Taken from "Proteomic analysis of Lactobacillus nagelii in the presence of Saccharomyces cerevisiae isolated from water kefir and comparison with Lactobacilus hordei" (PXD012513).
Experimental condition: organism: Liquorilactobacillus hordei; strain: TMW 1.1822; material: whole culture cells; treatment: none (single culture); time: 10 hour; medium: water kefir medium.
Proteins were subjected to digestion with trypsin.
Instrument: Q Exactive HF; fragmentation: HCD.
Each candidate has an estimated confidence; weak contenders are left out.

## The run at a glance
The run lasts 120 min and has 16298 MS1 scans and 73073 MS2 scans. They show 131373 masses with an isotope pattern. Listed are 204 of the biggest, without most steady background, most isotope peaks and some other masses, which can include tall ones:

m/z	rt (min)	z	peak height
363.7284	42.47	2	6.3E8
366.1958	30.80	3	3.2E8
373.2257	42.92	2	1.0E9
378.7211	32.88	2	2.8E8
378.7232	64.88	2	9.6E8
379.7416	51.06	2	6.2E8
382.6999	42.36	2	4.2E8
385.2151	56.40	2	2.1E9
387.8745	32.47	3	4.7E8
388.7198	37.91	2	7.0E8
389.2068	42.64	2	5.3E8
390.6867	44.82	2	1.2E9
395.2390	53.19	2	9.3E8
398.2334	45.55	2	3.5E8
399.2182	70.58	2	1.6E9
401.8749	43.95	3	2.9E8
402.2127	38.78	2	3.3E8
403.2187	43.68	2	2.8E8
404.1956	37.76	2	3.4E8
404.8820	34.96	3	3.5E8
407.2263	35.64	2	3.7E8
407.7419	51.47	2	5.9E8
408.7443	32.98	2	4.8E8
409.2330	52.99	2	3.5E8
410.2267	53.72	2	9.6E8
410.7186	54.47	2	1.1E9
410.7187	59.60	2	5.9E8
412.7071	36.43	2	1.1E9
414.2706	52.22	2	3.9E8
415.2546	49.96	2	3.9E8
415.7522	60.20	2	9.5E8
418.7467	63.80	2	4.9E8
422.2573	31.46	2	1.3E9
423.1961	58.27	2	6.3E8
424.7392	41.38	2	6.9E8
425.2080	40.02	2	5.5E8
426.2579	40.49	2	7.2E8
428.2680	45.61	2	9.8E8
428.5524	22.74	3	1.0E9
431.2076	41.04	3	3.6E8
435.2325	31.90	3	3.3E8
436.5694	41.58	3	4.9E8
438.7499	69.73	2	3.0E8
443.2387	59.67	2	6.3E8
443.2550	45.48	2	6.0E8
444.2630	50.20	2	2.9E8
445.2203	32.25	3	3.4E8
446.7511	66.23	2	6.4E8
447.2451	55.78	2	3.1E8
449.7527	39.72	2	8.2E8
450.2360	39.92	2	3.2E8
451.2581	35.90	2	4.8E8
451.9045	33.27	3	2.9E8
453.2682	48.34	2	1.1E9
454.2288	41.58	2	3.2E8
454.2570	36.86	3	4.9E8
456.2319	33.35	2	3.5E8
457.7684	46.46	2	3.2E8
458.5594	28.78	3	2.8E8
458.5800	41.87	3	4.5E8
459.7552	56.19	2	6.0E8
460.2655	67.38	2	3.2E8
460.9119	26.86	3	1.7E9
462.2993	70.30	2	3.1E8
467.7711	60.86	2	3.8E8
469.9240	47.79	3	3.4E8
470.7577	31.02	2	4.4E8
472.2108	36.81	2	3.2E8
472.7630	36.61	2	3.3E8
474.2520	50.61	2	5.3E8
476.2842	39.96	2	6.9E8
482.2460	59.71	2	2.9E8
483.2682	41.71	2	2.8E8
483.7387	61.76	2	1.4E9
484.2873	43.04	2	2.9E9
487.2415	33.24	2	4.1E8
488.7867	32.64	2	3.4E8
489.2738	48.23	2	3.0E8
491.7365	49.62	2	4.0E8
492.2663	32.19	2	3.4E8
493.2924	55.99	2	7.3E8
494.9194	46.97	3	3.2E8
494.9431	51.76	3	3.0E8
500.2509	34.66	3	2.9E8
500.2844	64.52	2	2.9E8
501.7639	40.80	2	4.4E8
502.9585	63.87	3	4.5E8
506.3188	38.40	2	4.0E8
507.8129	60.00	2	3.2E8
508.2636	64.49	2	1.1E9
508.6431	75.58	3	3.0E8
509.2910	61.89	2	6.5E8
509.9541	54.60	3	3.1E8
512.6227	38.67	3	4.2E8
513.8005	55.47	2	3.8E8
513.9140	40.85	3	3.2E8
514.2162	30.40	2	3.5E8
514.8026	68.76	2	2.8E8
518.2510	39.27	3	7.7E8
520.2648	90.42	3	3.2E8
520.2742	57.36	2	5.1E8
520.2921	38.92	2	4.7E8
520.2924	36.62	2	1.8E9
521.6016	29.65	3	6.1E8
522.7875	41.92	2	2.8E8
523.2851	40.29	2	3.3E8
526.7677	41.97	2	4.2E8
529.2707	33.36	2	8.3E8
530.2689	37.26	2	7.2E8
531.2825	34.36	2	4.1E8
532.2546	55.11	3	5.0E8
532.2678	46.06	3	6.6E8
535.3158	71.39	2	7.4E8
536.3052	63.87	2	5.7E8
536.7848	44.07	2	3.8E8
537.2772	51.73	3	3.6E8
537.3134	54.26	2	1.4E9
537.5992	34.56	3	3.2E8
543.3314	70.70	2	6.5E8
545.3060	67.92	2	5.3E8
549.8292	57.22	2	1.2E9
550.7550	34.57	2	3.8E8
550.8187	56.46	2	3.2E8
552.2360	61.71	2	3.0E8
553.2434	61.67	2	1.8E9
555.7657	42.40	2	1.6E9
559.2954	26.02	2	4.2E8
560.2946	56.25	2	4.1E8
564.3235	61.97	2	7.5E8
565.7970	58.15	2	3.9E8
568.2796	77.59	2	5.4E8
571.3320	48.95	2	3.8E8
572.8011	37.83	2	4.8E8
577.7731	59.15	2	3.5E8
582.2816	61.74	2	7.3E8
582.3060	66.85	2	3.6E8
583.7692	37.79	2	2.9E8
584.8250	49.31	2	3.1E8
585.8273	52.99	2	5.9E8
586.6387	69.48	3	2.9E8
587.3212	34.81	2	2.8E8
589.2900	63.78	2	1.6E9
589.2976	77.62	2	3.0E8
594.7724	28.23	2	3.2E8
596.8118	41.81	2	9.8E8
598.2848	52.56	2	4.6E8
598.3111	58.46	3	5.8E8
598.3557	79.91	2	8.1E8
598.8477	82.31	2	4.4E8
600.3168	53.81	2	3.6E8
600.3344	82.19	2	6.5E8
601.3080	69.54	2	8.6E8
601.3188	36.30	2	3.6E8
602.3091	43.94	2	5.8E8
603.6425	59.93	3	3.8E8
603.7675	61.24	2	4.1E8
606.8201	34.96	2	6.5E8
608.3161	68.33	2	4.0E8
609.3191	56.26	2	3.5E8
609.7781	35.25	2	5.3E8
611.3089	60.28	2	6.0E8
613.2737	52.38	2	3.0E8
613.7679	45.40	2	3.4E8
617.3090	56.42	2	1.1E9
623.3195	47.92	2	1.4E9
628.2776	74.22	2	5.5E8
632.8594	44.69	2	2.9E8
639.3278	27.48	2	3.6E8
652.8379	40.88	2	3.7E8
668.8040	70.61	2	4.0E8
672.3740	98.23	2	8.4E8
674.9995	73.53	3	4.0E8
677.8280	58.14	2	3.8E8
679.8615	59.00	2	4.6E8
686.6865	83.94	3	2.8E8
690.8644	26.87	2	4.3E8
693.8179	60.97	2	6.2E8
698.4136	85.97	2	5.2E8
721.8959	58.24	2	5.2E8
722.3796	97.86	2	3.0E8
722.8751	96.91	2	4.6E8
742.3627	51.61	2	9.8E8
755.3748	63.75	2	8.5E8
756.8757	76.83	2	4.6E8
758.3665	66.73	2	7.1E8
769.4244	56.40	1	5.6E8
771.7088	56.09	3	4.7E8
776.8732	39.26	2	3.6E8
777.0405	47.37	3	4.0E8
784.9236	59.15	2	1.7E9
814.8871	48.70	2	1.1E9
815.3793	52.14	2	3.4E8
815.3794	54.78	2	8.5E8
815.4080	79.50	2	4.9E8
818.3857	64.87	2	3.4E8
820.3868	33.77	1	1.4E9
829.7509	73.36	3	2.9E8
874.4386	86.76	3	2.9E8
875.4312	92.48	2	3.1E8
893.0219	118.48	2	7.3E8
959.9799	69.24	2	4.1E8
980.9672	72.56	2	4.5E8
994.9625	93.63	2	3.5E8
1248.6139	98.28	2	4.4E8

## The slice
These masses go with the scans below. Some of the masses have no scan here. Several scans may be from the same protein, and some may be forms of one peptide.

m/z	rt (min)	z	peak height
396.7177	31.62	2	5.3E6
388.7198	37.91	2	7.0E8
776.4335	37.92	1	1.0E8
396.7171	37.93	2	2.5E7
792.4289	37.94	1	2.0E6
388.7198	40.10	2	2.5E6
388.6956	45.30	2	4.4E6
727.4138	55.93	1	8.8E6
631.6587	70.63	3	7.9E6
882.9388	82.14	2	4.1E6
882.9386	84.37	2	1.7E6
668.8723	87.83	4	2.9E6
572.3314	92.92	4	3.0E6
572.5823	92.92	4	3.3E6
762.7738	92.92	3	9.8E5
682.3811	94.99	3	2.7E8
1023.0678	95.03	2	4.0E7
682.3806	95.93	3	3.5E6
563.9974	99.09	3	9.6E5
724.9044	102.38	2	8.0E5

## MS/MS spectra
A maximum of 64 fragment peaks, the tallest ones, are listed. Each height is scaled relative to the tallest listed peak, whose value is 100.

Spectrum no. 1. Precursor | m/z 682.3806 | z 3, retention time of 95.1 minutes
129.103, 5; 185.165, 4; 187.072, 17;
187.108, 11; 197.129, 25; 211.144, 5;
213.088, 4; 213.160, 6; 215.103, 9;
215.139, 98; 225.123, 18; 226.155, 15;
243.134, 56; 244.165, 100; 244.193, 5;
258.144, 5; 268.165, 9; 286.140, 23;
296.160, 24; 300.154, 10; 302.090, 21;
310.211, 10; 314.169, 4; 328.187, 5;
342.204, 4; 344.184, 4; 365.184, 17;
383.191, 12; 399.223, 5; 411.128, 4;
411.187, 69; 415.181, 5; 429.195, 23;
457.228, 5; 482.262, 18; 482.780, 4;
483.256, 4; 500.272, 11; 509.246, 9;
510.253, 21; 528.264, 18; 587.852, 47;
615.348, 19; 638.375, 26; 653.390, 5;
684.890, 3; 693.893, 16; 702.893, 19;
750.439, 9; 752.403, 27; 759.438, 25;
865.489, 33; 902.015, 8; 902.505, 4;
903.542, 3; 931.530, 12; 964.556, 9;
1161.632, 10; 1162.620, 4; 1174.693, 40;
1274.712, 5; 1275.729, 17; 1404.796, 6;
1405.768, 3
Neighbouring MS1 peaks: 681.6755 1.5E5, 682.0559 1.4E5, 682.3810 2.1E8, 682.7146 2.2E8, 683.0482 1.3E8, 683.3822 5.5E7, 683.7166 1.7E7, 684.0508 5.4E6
Annotated peaks:
y1-H2O: 129.103
int(VI-CO): 185.165
int(AD): 187.072
int(DV-CO): 187.108
int(PL): 211.144
int(VI): 213.160
int(DV): 215.103
a2: 215.139
b2-H2O: 225.123
y2-H2O: 226.155
b2: 243.134
y2: 244.165
int(SGI): 258.144
int(GIP): 268.165
int(ADV): 286.140
b3-H2O: 296.160
int(LAD): 300.154
int(PLV): 310.211
b3: 314.169
int(DVI): 328.187
int(VIE): 342.204
int(IET): 344.184
int(LADV): 399.223
b4-H2O: 411.187
b4: 429.195
int(DVIE): 457.228
y10²⁺: 482.780
a5: 500.272
b5-H2O: 510.253
b5: 528.264
y12²⁺: 587.852
y7: 615.348
y13²⁺: 638.375
y14-H2O²⁺: 693.893
y14²⁺: 702.893
y15-H2O²⁺: 750.439
y8: 752.403
y15²⁺: 759.438
y9: 865.489
y18²⁺: 902.015
y10: 964.556
b11-H2O: 1162.620
y12: 1174.693
y13: 1275.729
y14: 1404.796
What it could be:
- ELADVIETPLVLHGGSGIPK 0.99
Protein: Fructose-1,6-bisphosphate aldolase, class II (BSQ49_08535, A0A3Q8CKL4, Liquorilactobacillus hordei)

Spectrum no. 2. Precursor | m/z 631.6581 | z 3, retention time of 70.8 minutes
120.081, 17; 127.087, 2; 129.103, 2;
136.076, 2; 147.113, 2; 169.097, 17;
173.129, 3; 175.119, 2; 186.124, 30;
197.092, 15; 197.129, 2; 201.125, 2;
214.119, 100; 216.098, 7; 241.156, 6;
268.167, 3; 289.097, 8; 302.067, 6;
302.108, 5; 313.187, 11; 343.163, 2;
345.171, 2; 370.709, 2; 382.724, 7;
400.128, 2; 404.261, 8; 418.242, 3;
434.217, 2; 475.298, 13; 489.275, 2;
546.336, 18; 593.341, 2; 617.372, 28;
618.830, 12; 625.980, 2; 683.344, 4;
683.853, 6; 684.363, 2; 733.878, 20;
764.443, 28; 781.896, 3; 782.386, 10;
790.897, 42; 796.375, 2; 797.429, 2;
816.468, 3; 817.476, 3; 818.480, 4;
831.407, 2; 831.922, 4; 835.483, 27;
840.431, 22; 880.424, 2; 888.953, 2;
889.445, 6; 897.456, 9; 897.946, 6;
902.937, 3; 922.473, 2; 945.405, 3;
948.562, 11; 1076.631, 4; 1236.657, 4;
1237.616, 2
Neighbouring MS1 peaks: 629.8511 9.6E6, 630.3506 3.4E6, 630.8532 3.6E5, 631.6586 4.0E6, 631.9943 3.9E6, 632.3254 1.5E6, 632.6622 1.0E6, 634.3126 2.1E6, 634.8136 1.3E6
Annotated peaks:
imm. F: 120.081
y1-H2O: 129.103
y1: 147.113
a2: 186.124
b2-NH3: 197.092
b2: 214.119
int(NT): 216.098
int(C(+57.02)Q): 289.097
b3: 313.187
y7²⁺: 382.724
y3: 404.261
y8²⁺: 418.242
y4: 475.298
y5: 546.336
y6: 617.372
y11²⁺: 618.830
prec-NH3³⁺: 625.980
y12²⁺: 683.344
y13²⁺: 733.878
y7: 764.443
y14-H2O²⁺: 781.896
y14-NH3²⁺: 782.386
y14²⁺: 790.897
y8-H2O: 817.476
y15-NH3²⁺: 831.922
y8: 835.483
y15²⁺: 840.431
y16²⁺: 897.456
b8: 945.405
y9: 948.562
y10: 1076.631
y11: 1236.657
What it could be:
- VNVNTEC(+57.02)QLAFAAATRK 0.99
Protein: Fructose-1,6-bisphosphate aldolase, class II (BSQ49_08535, A0A3Q8CKL4, Liquorilactobacillus hordei)

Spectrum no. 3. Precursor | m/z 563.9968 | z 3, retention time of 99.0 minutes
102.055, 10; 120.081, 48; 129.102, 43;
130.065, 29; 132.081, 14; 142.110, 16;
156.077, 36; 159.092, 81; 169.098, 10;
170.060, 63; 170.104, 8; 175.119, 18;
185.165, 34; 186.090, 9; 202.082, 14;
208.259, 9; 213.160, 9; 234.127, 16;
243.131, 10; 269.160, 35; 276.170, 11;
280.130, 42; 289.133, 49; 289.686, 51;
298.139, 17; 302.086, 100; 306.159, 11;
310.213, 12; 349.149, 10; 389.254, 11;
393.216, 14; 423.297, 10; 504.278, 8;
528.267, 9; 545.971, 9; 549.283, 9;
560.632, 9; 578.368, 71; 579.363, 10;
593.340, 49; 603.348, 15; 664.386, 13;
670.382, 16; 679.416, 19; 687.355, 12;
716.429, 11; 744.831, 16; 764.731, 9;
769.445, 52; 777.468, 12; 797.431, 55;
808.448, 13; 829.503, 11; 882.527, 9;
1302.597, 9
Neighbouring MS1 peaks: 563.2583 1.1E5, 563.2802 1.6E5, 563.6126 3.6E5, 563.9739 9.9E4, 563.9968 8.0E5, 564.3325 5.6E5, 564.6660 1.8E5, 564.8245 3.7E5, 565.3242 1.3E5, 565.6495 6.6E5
Annotated peaks:
imm. E: 102.055
y1: 156.077
y2: 269.160
y5²⁺: 289.686
int(PLV): 310.213
int(PLVL): 423.297
y5: 578.368
b6: 670.382
y6: 679.416
b7: 769.445
y7: 808.448
b8: 882.527
What it could be:
- LKELADVIETPLVLH 0.98
Protein: Fructose-1,6-bisphosphate aldolase, class II (BSQ49_08535, A0A3Q8CKL4, Liquorilactobacillus hordei)

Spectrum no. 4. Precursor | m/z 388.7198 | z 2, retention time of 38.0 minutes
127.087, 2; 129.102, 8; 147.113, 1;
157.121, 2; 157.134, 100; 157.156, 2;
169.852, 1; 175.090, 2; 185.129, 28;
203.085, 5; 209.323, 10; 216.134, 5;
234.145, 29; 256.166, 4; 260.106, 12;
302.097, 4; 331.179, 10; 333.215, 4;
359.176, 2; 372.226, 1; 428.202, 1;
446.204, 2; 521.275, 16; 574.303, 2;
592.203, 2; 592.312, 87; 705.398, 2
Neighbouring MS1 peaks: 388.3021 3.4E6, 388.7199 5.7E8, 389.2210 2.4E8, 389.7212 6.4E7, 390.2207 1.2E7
Annotated peaks:
y1-H2O: 129.102
y1: 147.113
a2: 157.134
int(AM-CO): 175.090
b2: 185.129
int(AM): 203.085
y2-H2O: 216.134
y2: 234.145
b3: 256.166
int(AMG): 260.106
y3: 333.215
int(AMGV): 359.176
y4-H2O: 372.226
y5: 521.275
y6-H2O: 574.303
y6: 592.312
y7: 705.398
What it could be:
- AIAMGVSK 0.99
Protein: Fructose-1,6-bisphosphate aldolase, class II (BSQ49_08535, A0A3Q8CKL4, Liquorilactobacillus hordei)

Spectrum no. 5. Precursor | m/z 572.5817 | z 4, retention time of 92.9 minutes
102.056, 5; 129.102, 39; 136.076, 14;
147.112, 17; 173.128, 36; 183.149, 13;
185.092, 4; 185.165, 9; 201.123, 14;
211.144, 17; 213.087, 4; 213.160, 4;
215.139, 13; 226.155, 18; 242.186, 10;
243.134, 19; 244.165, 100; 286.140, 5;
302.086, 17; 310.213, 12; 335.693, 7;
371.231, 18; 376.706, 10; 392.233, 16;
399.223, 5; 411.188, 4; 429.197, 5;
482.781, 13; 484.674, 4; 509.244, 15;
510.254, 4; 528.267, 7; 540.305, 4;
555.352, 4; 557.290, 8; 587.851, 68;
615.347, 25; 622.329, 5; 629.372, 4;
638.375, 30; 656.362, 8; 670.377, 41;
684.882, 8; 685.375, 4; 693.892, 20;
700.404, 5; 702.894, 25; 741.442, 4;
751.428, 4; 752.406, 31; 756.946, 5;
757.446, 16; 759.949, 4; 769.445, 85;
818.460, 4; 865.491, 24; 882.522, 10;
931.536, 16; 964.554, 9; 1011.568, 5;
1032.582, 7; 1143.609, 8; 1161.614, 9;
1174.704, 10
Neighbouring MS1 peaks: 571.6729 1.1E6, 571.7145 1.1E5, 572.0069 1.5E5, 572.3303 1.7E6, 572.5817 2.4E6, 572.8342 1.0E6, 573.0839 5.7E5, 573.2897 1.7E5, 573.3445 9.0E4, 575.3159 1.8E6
Annotated peaks:
imm. E: 102.056
y1-H2O: 129.102
y1: 147.112
int(PL-CO): 183.149
int(VI-CO): 185.165
int(PL): 211.144
int(VI): 213.160
int(EL-CO): 215.139
y2-H2O: 226.155
b2: 242.186
int(EL): 243.134
y2: 244.165
int(ADV): 286.140
int(PLV): 310.213
b6²⁺: 335.693
b3: 371.231
y8²⁺: 376.706
y12³⁺: 392.233
int(LADV): 399.223
int(ELAD): 429.197
y10²⁺: 482.781
b5: 555.352
y12²⁺: 587.851
y7: 615.347
y13-H2O²⁺: 629.372
y13²⁺: 638.375
b6: 670.377
y14-H2O²⁺: 693.892
y14²⁺: 702.894
b7-H2O: 751.428
y8: 752.406
b7: 769.445
y9: 865.491
b8: 882.522
y10: 964.554
b9: 1011.568
y12: 1174.704
What it could be:
- LKELADVIETPLVLHGGSGIPK at M+1 0.99
Protein: Fructose-1,6-bisphosphate aldolase, class II (BSQ49_08535, A0A3Q8CKL4, Liquorilactobacillus hordei)

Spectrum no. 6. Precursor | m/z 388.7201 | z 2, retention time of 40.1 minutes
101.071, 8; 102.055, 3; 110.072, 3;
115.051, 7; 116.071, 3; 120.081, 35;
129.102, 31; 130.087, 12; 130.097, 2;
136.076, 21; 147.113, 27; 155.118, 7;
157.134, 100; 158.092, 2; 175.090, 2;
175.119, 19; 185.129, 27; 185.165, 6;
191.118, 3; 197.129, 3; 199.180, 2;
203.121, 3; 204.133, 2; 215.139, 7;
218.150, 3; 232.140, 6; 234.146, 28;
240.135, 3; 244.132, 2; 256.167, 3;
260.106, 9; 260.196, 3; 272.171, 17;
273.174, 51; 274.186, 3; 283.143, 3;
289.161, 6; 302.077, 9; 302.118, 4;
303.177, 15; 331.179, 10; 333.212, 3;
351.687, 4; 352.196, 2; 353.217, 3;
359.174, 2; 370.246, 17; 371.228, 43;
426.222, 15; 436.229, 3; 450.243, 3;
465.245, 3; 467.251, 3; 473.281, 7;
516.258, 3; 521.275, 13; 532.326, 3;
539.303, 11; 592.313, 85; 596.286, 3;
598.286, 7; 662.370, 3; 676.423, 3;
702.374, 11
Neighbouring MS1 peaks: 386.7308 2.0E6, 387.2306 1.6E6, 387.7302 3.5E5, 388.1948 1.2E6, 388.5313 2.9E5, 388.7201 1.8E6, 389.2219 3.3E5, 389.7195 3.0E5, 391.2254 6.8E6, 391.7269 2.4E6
Same precursor as scan 4, but 2 min later. Shared peaks include scan 4's b2, b3, y1, y2, y3, y5 and y6.
Annotated peaks:
y1-H2O: 129.102
y1-NH3: 130.087
y1: 147.113
a2: 157.134
b2: 185.129
y2: 234.146
b3: 256.167
int(AMG): 260.106
y3: 333.212
int(AMGV): 359.174
b5-H2O: 426.222
y5: 521.275
y6: 592.313
What it could be:
- AIAMGVSK 0.95
Protein: Fructose-1,6-bisphosphate aldolase, class II (BSQ49_08535, A0A3Q8CKL4, Liquorilactobacillus hordei)

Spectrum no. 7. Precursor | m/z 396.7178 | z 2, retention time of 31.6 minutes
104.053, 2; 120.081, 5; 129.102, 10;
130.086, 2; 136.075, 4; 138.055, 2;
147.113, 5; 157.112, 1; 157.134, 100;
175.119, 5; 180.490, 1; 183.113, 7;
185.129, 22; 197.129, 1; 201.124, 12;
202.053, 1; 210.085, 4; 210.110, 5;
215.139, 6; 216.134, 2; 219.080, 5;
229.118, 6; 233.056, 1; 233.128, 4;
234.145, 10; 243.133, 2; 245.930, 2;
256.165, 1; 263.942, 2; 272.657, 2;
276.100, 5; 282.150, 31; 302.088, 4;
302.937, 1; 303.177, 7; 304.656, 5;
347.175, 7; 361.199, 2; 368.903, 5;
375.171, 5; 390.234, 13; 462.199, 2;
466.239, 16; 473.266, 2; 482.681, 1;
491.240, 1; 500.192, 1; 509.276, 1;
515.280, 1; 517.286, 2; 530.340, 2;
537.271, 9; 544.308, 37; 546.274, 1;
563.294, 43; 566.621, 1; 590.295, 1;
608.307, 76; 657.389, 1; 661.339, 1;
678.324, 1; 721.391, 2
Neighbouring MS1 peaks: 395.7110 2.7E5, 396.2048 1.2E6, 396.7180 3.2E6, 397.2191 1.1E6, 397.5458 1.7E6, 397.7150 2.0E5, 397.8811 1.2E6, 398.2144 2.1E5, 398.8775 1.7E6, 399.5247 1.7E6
Against scan 6, the neutral mass is about 16.00 Da heavier. Recurring here: scan 6's b2, b3, y1 and y2. Shifted by that mass: that scan's y5 to 537.271, y6 to 608.307.
Annotated peaks:
imm. M: 104.053
y1-H2O: 129.102
y1-NH3: 130.086
y1: 147.113
a2: 157.134
b2: 185.129
y2-H2O: 216.134
int(AM(+15.99)): 219.080
y2: 234.145
b3: 256.165
y6-CH4SO²⁺: 272.657
int(AM(+15.99)G): 276.100
y6²⁺: 304.656
y7²⁺: 361.199
int(AM(+15.99)GV): 375.171
y4: 390.234
y5: 537.271
y6-CH4SO: 544.308
y6-H2O: 590.295
y6: 608.307
y7-CH4SO: 657.389
y7: 721.391
What it could be:
- AIAM(+15.99)GVSK 0.99
Protein: Fructose-1,6-bisphosphate aldolase, class II (BSQ49_08535, A0A3Q8CKL4, Liquorilactobacillus hordei)

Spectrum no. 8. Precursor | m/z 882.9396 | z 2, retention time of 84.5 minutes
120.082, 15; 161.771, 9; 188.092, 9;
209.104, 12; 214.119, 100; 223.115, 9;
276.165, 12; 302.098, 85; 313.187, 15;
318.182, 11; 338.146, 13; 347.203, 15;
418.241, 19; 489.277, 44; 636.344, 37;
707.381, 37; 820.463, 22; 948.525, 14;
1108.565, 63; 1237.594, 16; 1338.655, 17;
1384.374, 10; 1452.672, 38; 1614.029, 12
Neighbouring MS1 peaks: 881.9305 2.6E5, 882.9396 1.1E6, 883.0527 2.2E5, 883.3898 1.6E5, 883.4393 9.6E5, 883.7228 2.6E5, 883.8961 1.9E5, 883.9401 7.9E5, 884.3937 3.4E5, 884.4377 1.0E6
Compared with scan 2, this peptide measures about 128.09 Da lighter. Shared peaks include that scan's b2 and b3. Moved by the same mass: scan 2's y3 to 276.165 (y2 here), y4 to 347.203 (y3 here), y5 to 418.241 (y4 here), y6 to 489.277 (y5 here), y7 to 636.344 (y6 here).
Annotated peaks:
imm. F: 120.082
b2: 214.119
y2: 276.165
b3: 313.187
y3: 347.203
y4: 418.241
y5: 489.277
y6: 636.344
y7: 707.381
y8: 820.463
y9: 948.525
y10: 1108.565
y11: 1237.594
y12: 1338.655
y13: 1452.672
What it could be:
- VNVNTEC(+57.02)QLAFAAATR 0.99
Protein: Fructose-1,6-bisphosphate aldolase, class II (BSQ49_08535, A0A3Q8CKL4, Liquorilactobacillus hordei)

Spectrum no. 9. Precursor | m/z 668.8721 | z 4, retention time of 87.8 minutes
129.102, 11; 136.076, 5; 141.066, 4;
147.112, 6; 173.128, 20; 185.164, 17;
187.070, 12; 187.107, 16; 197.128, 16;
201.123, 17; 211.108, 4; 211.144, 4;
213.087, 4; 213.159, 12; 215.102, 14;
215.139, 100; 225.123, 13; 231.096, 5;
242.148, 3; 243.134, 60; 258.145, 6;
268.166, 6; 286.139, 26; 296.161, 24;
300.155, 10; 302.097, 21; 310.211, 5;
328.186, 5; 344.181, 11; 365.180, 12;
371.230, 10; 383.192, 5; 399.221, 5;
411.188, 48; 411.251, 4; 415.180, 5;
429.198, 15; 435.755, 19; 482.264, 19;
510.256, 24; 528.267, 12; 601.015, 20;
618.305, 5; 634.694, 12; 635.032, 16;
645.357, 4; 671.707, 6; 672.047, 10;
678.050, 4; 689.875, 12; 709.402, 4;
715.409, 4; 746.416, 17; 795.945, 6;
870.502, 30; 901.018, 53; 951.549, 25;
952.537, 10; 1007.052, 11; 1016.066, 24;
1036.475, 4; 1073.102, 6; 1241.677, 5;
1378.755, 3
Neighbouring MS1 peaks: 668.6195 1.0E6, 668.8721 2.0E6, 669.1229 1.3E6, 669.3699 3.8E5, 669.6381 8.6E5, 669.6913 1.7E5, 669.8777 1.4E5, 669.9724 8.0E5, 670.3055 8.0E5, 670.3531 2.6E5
Annotated peaks:
y1-H2O: 129.102
y1: 147.112
int(VI-CO): 185.164
int(AD): 187.070
int(DV-CO): 187.107
int(PL): 211.144
int(ET-H2O): 213.087
int(VI): 213.159
int(DV): 215.102
a2: 215.139
b2-H2O: 225.123
int(ET): 231.096
int(QI): 242.148
b2: 243.134
y2-NH3: 258.145
int(GIP): 268.166
int(ADV): 286.139
b3-H2O: 296.161
int(LAD): 300.155
int(PLV): 310.211
int(DVI): 328.186
int(IET): 344.181
y3-NH3: 371.230
int(LADV): 399.221
b4-H2O: 411.188
b4: 429.198
y7²⁺: 435.755
b5-H2O: 510.256
b5: 528.267
y17³⁺: 601.015
y18³⁺: 634.694
y18³⁺ M+1: 635.032
y5: 645.357
y13²⁺: 689.875
y20³⁺: 715.409
y14²⁺: 746.416
y15²⁺: 795.945
y7: 870.502
y17²⁺: 901.018
y18²⁺: 951.549
y19-H2O²⁺: 1007.052
y19²⁺: 1016.066
y12: 1241.677
y13: 1378.755
What it could be:
- ELADVIETPLVLHGGSGIPKEQIQK at M+1 0.99
Protein: Fructose-1,6-bisphosphate aldolase, class II (BSQ49_08535, A0A3Q8CKL4, Liquorilactobacillus hordei)

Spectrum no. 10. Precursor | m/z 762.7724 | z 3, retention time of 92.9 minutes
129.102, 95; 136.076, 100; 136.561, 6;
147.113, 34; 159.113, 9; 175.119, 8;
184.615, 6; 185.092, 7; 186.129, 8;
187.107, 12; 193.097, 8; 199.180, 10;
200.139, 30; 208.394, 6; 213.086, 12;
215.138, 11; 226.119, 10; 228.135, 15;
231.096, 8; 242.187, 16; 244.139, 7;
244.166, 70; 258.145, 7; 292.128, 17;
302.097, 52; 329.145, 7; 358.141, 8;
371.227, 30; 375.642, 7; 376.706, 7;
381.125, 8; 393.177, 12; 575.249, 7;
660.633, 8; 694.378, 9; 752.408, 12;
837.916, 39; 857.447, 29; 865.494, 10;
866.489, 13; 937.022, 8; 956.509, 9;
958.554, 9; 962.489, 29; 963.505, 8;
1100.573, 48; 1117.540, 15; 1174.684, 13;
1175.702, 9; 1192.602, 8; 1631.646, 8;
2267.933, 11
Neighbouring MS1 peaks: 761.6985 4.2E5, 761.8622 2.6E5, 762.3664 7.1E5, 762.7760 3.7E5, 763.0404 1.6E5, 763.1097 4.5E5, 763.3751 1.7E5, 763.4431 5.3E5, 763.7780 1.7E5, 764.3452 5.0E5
Relative to scan 1, this peptide measures about 241.18 Da heavier. The peaks in common include scan 1's y2, y8, y9 and y12.
Annotated peaks:
y1-H2O: 129.102
y1: 147.113
b2: 242.187
y2: 244.166
int(SGI): 258.145
b3: 371.227
y8²⁺: 376.706
y14-NH3²⁺: 694.378
y8: 752.408
y9: 865.494
y17²⁺: 866.489
b18²⁺: 937.022
y19²⁺: 958.554
y12: 1174.684
What it could be:
- LKELADVIETPLVLHGGSGIPK 0.90
Protein: Fructose-1,6-bisphosphate aldolase, class II (BSQ49_08535, A0A3Q8CKL4, Liquorilactobacillus hordei)

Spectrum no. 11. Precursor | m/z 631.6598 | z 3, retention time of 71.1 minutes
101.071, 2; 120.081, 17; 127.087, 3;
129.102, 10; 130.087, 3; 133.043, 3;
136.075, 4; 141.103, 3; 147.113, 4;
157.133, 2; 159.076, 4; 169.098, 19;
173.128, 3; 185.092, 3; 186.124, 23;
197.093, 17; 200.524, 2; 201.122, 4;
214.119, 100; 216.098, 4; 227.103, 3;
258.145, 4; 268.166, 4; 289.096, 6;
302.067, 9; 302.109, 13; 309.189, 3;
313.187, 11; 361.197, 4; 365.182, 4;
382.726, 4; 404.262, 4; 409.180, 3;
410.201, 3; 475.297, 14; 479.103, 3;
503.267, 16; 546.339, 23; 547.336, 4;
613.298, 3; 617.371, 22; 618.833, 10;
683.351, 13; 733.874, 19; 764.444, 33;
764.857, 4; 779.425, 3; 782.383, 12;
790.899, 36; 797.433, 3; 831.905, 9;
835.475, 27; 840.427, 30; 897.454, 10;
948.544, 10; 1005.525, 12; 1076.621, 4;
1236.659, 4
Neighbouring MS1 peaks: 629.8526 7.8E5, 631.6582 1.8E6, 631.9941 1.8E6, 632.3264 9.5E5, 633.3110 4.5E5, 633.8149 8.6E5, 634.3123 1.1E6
Same precursor as scan 2 and at about the same time. The peaks in common include that scan's y10, y11, y11²⁺, y12²⁺, y13²⁺, y14²⁺, y15²⁺ and y16²⁺.
Annotated peaks:
imm. Q: 101.071
imm. F: 120.081
y1-H2O: 129.102
y1-NH3: 130.087
imm. C(cam): 133.043
y1: 147.113
a2: 186.124
b2-NH3: 197.093
b2: 214.119
int(NT): 216.098
int(C(+57.02)Q): 289.096
y6²⁺: 309.189
b3: 313.187
y7²⁺: 382.726
y3: 404.262
b4-NH3: 410.201
y4: 475.297
y5: 546.339
y6: 617.371
y11²⁺: 618.833
y12²⁺: 683.351
y13²⁺: 733.874
y7: 764.444
y14-NH3²⁺: 782.383
y14²⁺: 790.899
y15-NH3²⁺: 831.905
y8: 835.475
y15²⁺: 840.427
y16²⁺: 897.454
y9: 948.544
y10: 1076.621
y11: 1236.659
What it could be:
- VNVNTEC(+57.02)QLAFAAATRK 0.99
Protein: Fructose-1,6-bisphosphate aldolase, class II (BSQ49_08535, A0A3Q8CKL4, Liquorilactobacillus hordei)

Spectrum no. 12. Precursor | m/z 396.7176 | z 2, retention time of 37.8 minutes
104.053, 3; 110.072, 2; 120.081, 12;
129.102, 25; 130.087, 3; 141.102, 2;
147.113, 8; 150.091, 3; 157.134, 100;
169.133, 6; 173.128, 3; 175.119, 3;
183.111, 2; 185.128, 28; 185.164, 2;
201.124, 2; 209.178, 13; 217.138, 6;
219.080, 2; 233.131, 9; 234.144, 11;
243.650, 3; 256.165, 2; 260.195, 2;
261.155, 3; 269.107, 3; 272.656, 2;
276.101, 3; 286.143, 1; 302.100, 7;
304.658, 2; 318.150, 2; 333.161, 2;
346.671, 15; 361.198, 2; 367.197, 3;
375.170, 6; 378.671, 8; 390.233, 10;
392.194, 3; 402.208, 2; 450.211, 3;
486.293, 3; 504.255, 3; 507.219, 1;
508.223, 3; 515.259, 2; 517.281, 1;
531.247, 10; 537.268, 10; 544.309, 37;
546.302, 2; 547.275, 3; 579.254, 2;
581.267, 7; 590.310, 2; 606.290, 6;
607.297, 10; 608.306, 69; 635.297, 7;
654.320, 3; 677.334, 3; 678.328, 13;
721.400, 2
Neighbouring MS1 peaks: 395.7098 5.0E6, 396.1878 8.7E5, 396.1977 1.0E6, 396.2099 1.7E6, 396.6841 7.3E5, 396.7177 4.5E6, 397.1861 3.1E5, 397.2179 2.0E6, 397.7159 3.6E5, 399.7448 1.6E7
Same precursor as scan 7, but 6 min later. Shared peaks include that scan's b3, y1, y2, y4, y5, y6, y6²⁺ and y7²⁺.
Annotated peaks:
imm. M: 104.053
y1-H2O: 129.102
y1-NH3: 130.087
y1: 147.113
a2: 157.134
b2: 185.128
int(AM(+15.99)): 219.080
y2: 234.144
b3: 256.165
y6-CH4SO²⁺: 272.656
int(AM(+15.99)G): 276.101
y6²⁺: 304.658
y7²⁺: 361.198
int(AM(+15.99)GV): 375.170
y4: 390.233
y5: 537.268
y6-CH4SO: 544.309
y6: 608.306
What it could be:
- AIAM(+15.99)GVSK 0.99
Protein: Fructose-1,6-bisphosphate aldolase, class II (BSQ49_08535, A0A3Q8CKL4, Liquorilactobacillus hordei)

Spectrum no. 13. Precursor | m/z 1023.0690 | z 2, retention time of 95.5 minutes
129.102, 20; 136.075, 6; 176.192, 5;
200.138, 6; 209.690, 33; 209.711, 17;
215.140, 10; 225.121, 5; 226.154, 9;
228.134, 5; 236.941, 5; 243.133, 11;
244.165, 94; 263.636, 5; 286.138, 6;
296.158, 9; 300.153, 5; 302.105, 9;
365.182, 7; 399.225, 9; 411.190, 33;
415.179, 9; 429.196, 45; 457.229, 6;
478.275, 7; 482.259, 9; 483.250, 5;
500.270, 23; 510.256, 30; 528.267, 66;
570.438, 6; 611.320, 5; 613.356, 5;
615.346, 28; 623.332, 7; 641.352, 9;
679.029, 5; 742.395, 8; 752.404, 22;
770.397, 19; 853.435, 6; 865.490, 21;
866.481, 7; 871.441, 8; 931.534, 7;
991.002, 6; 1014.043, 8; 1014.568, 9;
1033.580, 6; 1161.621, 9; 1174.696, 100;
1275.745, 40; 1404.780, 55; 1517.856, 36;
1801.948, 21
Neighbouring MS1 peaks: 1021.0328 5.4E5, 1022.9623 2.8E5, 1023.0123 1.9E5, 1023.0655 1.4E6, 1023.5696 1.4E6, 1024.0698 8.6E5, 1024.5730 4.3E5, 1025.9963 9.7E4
The same neutral mass as scan 1, at another charge and at about the same time. The peaks in common include scan 1's b5, y2, y7, y8, y9, y12, y13 and y14.
Annotated peaks:
y1-H2O: 129.102
a2: 215.140
b2-H2O: 225.121
y2-H2O: 226.154
b2: 243.133
y2: 244.165
int(ADV): 286.138
b3-H2O: 296.158
int(LAD): 300.153
int(LADV): 399.225
b4-H2O: 411.190
b4: 429.196
int(DVIE): 457.229
a5: 500.270
b5-H2O: 510.256
b5: 528.267
a6: 613.356
y7: 615.346
b6-H2O: 623.332
b6: 641.352
a7: 742.395
y8: 752.404
b7: 770.397
b8-H2O: 853.435
y9: 865.490
y17²⁺: 866.481
b8: 871.441
prec-NH3²⁺: 1014.568
y12: 1174.696
y13: 1275.745
y14: 1404.780
y15: 1517.856
b18: 1801.948
What it could be:
- ELADVIETPLVLHGGSGIPK 0.99
Protein: Fructose-1,6-bisphosphate aldolase, class II (BSQ49_08535, A0A3Q8CKL4, Liquorilactobacillus hordei)

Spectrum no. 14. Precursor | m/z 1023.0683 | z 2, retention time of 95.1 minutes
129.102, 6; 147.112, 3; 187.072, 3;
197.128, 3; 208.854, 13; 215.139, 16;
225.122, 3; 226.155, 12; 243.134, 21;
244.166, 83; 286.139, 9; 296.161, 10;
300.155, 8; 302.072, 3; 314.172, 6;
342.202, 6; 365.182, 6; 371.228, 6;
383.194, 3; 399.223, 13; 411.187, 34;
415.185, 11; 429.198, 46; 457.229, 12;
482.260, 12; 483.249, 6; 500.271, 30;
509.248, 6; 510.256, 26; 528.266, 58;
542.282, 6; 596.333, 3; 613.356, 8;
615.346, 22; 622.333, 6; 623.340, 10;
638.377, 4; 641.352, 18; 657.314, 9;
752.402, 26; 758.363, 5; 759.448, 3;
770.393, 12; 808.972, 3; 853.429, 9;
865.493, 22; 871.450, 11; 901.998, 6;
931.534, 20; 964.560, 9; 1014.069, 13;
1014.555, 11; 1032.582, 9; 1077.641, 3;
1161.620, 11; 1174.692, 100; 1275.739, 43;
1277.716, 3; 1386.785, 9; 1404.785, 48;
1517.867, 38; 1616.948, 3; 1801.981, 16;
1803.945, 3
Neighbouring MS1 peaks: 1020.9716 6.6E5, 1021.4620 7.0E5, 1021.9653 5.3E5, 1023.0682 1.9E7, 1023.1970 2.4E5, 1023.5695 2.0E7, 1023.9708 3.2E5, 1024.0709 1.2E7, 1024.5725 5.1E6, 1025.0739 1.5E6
The same precursor as scan 13 and at about the same time. Recurring here: scan 13's y2, y7, y8, y9, y12, y13, y14 and y15.
Annotated peaks:
y1-H2O: 129.102
y1: 147.112
int(AD): 187.072
a2: 215.139
b2-H2O: 225.122
y2-H2O: 226.155
b2: 243.134
y2: 244.166
int(ADV): 286.139
b3-H2O: 296.161
int(LAD): 300.155
b3: 314.172
int(VIE): 342.202
int(LADV): 399.223
b4-H2O: 411.187
b4: 429.198
int(DVIE): 457.229
a5: 500.271
b5-H2O: 510.256
b5: 528.266
a6: 613.356
y7: 615.346
b6-H2O: 623.340
y13²⁺: 638.377
b6: 641.352
y8: 752.402
y15²⁺: 759.448
b7: 770.393
y16²⁺: 808.972
b8-H2O: 853.429
y9: 865.493
b8: 871.450
y18²⁺: 901.998
y10: 964.560
prec-H2O²⁺: 1014.069
prec-NH3²⁺: 1014.555
y11: 1077.641
y12: 1174.692
y13: 1275.739
y14-H2O: 1386.785
y14: 1404.785
y15: 1517.867
y16: 1616.948
b18: 1801.981
What it could be:
- ELADVIETPLVLHGGSGIPK 0.99
Protein: Fructose-1,6-bisphosphate aldolase, class II (BSQ49_08535, A0A3Q8CKL4, Liquorilactobacillus hordei)

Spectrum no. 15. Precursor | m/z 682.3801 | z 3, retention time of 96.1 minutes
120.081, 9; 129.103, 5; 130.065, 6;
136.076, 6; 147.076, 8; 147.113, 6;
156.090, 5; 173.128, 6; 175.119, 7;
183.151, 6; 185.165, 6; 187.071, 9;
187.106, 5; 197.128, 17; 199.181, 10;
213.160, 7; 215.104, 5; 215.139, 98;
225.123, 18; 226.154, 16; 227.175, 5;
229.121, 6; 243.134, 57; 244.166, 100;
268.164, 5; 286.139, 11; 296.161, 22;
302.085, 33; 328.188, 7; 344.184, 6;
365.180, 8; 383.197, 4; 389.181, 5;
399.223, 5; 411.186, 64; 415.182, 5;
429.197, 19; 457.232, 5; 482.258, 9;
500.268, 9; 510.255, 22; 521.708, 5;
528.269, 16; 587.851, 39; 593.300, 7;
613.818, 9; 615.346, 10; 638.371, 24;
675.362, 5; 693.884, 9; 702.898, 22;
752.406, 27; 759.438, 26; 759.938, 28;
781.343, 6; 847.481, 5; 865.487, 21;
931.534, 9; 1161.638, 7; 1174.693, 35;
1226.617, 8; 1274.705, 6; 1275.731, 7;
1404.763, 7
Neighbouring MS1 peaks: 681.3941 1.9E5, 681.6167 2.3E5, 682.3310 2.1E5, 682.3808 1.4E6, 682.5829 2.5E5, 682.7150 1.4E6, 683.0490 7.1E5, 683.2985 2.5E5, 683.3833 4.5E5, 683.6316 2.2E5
The same precursor as scan 1. The peaks in common include scan 1's y8, y9, y12, y12²⁺, y13, y13²⁺, y14²⁺ and y15²⁺.
Annotated peaks:
y1-H2O: 129.103
y1: 147.113
int(VI-CO): 185.165
int(AD): 187.071
int(DV-CO): 187.106
int(VI): 213.160
int(DV): 215.104
a2: 215.139
b2-H2O: 225.123
y2-H2O: 226.154
b2: 243.134
y2: 244.166
int(GIP): 268.164
int(ADV): 286.139
b3-H2O: 296.161
int(DVI): 328.188
int(IET): 344.184
int(LADV): 399.223
b4-H2O: 411.186
b4: 429.197
int(DVIE): 457.232
a5: 500.268
b5-H2O: 510.255
b5: 528.269
y12²⁺: 587.851
y7: 615.346
y13²⁺: 638.371
y14²⁺: 702.898
y8: 752.406
y15²⁺: 759.438
y15²⁺ M+1: 759.938
y9-H2O: 847.481
y9: 865.487
y12: 1174.693
y13: 1275.731
What it could be:
- ELADVIETPLVLHGGSGIPK 0.99
Protein: Fructose-1,6-bisphosphate aldolase, class II (BSQ49_08535, A0A3Q8CKL4, Liquorilactobacillus hordei)

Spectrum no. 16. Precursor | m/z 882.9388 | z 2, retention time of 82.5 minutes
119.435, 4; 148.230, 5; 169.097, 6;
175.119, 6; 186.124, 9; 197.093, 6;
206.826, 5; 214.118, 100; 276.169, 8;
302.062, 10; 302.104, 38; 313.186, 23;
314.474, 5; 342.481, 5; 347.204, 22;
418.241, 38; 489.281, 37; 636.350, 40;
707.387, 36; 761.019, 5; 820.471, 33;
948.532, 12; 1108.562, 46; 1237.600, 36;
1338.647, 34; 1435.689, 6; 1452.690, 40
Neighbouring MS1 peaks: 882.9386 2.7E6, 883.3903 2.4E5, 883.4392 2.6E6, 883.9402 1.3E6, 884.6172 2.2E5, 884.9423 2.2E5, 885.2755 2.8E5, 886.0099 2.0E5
The same precursor as scan 8, but 2 min earlier. Shared peaks include that scan's y6, y7, y8, y9, y10, y11, y12 and y13.
Annotated peaks:
y1: 175.119
a2: 186.124
b2-NH3: 197.093
b2: 214.118
y2: 276.169
b3: 313.186
y3: 347.204
y4: 418.241
y5: 489.281
y6: 636.350
y7: 707.387
y8: 820.471
y9: 948.532
y10: 1108.562
y11: 1237.600
y12: 1338.647
y13-NH3: 1435.689
y13: 1452.690
What it could be:
- VNVNTEC(+57.02)QLAFAAATR 0.99
Protein: Fructose-1,6-bisphosphate aldolase, class II (BSQ49_08535, A0A3Q8CKL4, Liquorilactobacillus hordei)

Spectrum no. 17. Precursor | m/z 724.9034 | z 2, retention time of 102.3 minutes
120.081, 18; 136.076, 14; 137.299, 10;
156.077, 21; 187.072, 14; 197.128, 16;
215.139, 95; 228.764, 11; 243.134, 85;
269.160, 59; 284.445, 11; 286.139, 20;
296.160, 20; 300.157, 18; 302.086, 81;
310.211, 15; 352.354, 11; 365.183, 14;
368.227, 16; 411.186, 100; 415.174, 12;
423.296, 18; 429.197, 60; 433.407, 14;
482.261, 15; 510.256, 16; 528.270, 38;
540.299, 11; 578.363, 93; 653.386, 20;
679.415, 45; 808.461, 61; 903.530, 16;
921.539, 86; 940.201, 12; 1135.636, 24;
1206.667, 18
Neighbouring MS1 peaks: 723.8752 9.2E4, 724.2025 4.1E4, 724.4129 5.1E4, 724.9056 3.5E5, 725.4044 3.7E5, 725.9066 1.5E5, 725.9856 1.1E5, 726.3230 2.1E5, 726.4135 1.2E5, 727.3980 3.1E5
Compared with scan 3, this peptide measures about 241.18 Da lighter. Recurring here: scan 3's y1, y2, y5, y6 and y7. Moved by the same mass: scan 3's b6 to 429.197 (b4 here), b7 to 528.270 (b5 here).
Annotated peaks:
y1: 156.077
int(AD): 187.072
a2: 215.139
b2: 243.134
y2: 269.160
int(ADV): 286.139
b3-H2O: 296.160
int(LAD): 300.157
int(PLV): 310.211
y3: 368.227
b4-H2O: 411.186
int(PLVL): 423.296
b4: 429.197
b5-H2O: 510.256
b5: 528.270
y5: 578.363
y6: 679.415
y7: 808.461
y8-H2O: 903.530
y8: 921.539
y10: 1135.636
y11: 1206.667
What it could be:
- ELADVIETPLVLH 0.99
Protein: Fructose-1,6-bisphosphate aldolase, class II (BSQ49_08535, A0A3Q8CKL4, Liquorilactobacillus hordei)

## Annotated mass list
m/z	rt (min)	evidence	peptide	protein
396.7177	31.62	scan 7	AIAM(+15.99)GVSK	Fructose-1,6-bisphosphate aldolase, class II (A0A3Q8CKL4)
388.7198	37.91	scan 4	AIAMGVSK	Fructose-1,6-bisphosphate aldolase, class II (A0A3Q8CKL4)
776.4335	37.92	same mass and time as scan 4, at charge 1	AIAMGVSK	Fructose-1,6-bisphosphate aldolase, class II (A0A3Q8CKL4)
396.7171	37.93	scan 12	AIAM(+15.99)GVSK	Fructose-1,6-bisphosphate aldolase, class II (A0A3Q8CKL4)
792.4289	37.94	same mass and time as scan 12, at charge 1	AIAM(+15.99)GVSK	Fructose-1,6-bisphosphate aldolase, class II (A0A3Q8CKL4)
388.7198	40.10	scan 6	AIAMGVSK	Fructose-1,6-bisphosphate aldolase, class II (A0A3Q8CKL4)
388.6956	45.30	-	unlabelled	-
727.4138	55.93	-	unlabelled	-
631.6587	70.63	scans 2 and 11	VNVNTEC(+57.02)QLAFAAATRK	Fructose-1,6-bisphosphate aldolase, class II (A0A3Q8CKL4)
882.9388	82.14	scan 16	VNVNTEC(+57.02)QLAFAAATR	Fructose-1,6-bisphosphate aldolase, class II (A0A3Q8CKL4)
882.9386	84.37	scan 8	VNVNTEC(+57.02)QLAFAAATR	Fructose-1,6-bisphosphate aldolase, class II (A0A3Q8CKL4)
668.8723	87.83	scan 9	ELADVIETPLVLHGGSGIPKEQIQK at M+1	Fructose-1,6-bisphosphate aldolase, class II (A0A3Q8CKL4)
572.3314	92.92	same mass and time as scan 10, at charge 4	LKELADVIETPLVLHGGSGIPK	Fructose-1,6-bisphosphate aldolase, class II (A0A3Q8CKL4)
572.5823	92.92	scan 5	LKELADVIETPLVLHGGSGIPK at M+1	Fructose-1,6-bisphosphate aldolase, class II (A0A3Q8CKL4)
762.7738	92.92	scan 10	LKELADVIETPLVLHGGSGIPK	Fructose-1,6-bisphosphate aldolase, class II (A0A3Q8CKL4)
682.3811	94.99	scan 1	ELADVIETPLVLHGGSGIPK	Fructose-1,6-bisphosphate aldolase, class II (A0A3Q8CKL4)
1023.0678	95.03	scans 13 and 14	ELADVIETPLVLHGGSGIPK	Fructose-1,6-bisphosphate aldolase, class II (A0A3Q8CKL4)
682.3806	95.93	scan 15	ELADVIETPLVLHGGSGIPK	Fructose-1,6-bisphosphate aldolase, class II (A0A3Q8CKL4)
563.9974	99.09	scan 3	LKELADVIETPLVLH	Fructose-1,6-bisphosphate aldolase, class II (A0A3Q8CKL4)
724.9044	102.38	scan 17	ELADVIETPLVLH	Fructose-1,6-bisphosphate aldolase, class II (A0A3Q8CKL4)

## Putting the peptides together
- Scans 1, 2, 3, 4, 5, 6, 7, 8, 9, 10, 11, 12, 13, 14, 15, 16 and 17: 8 peptides of Fructose-1,6-bisphosphate aldolase, class II (BSQ49_08535, A0A3Q8CKL4, Liquorilactobacillus hordei). These scans cover residues 193-244 of its 287 residues.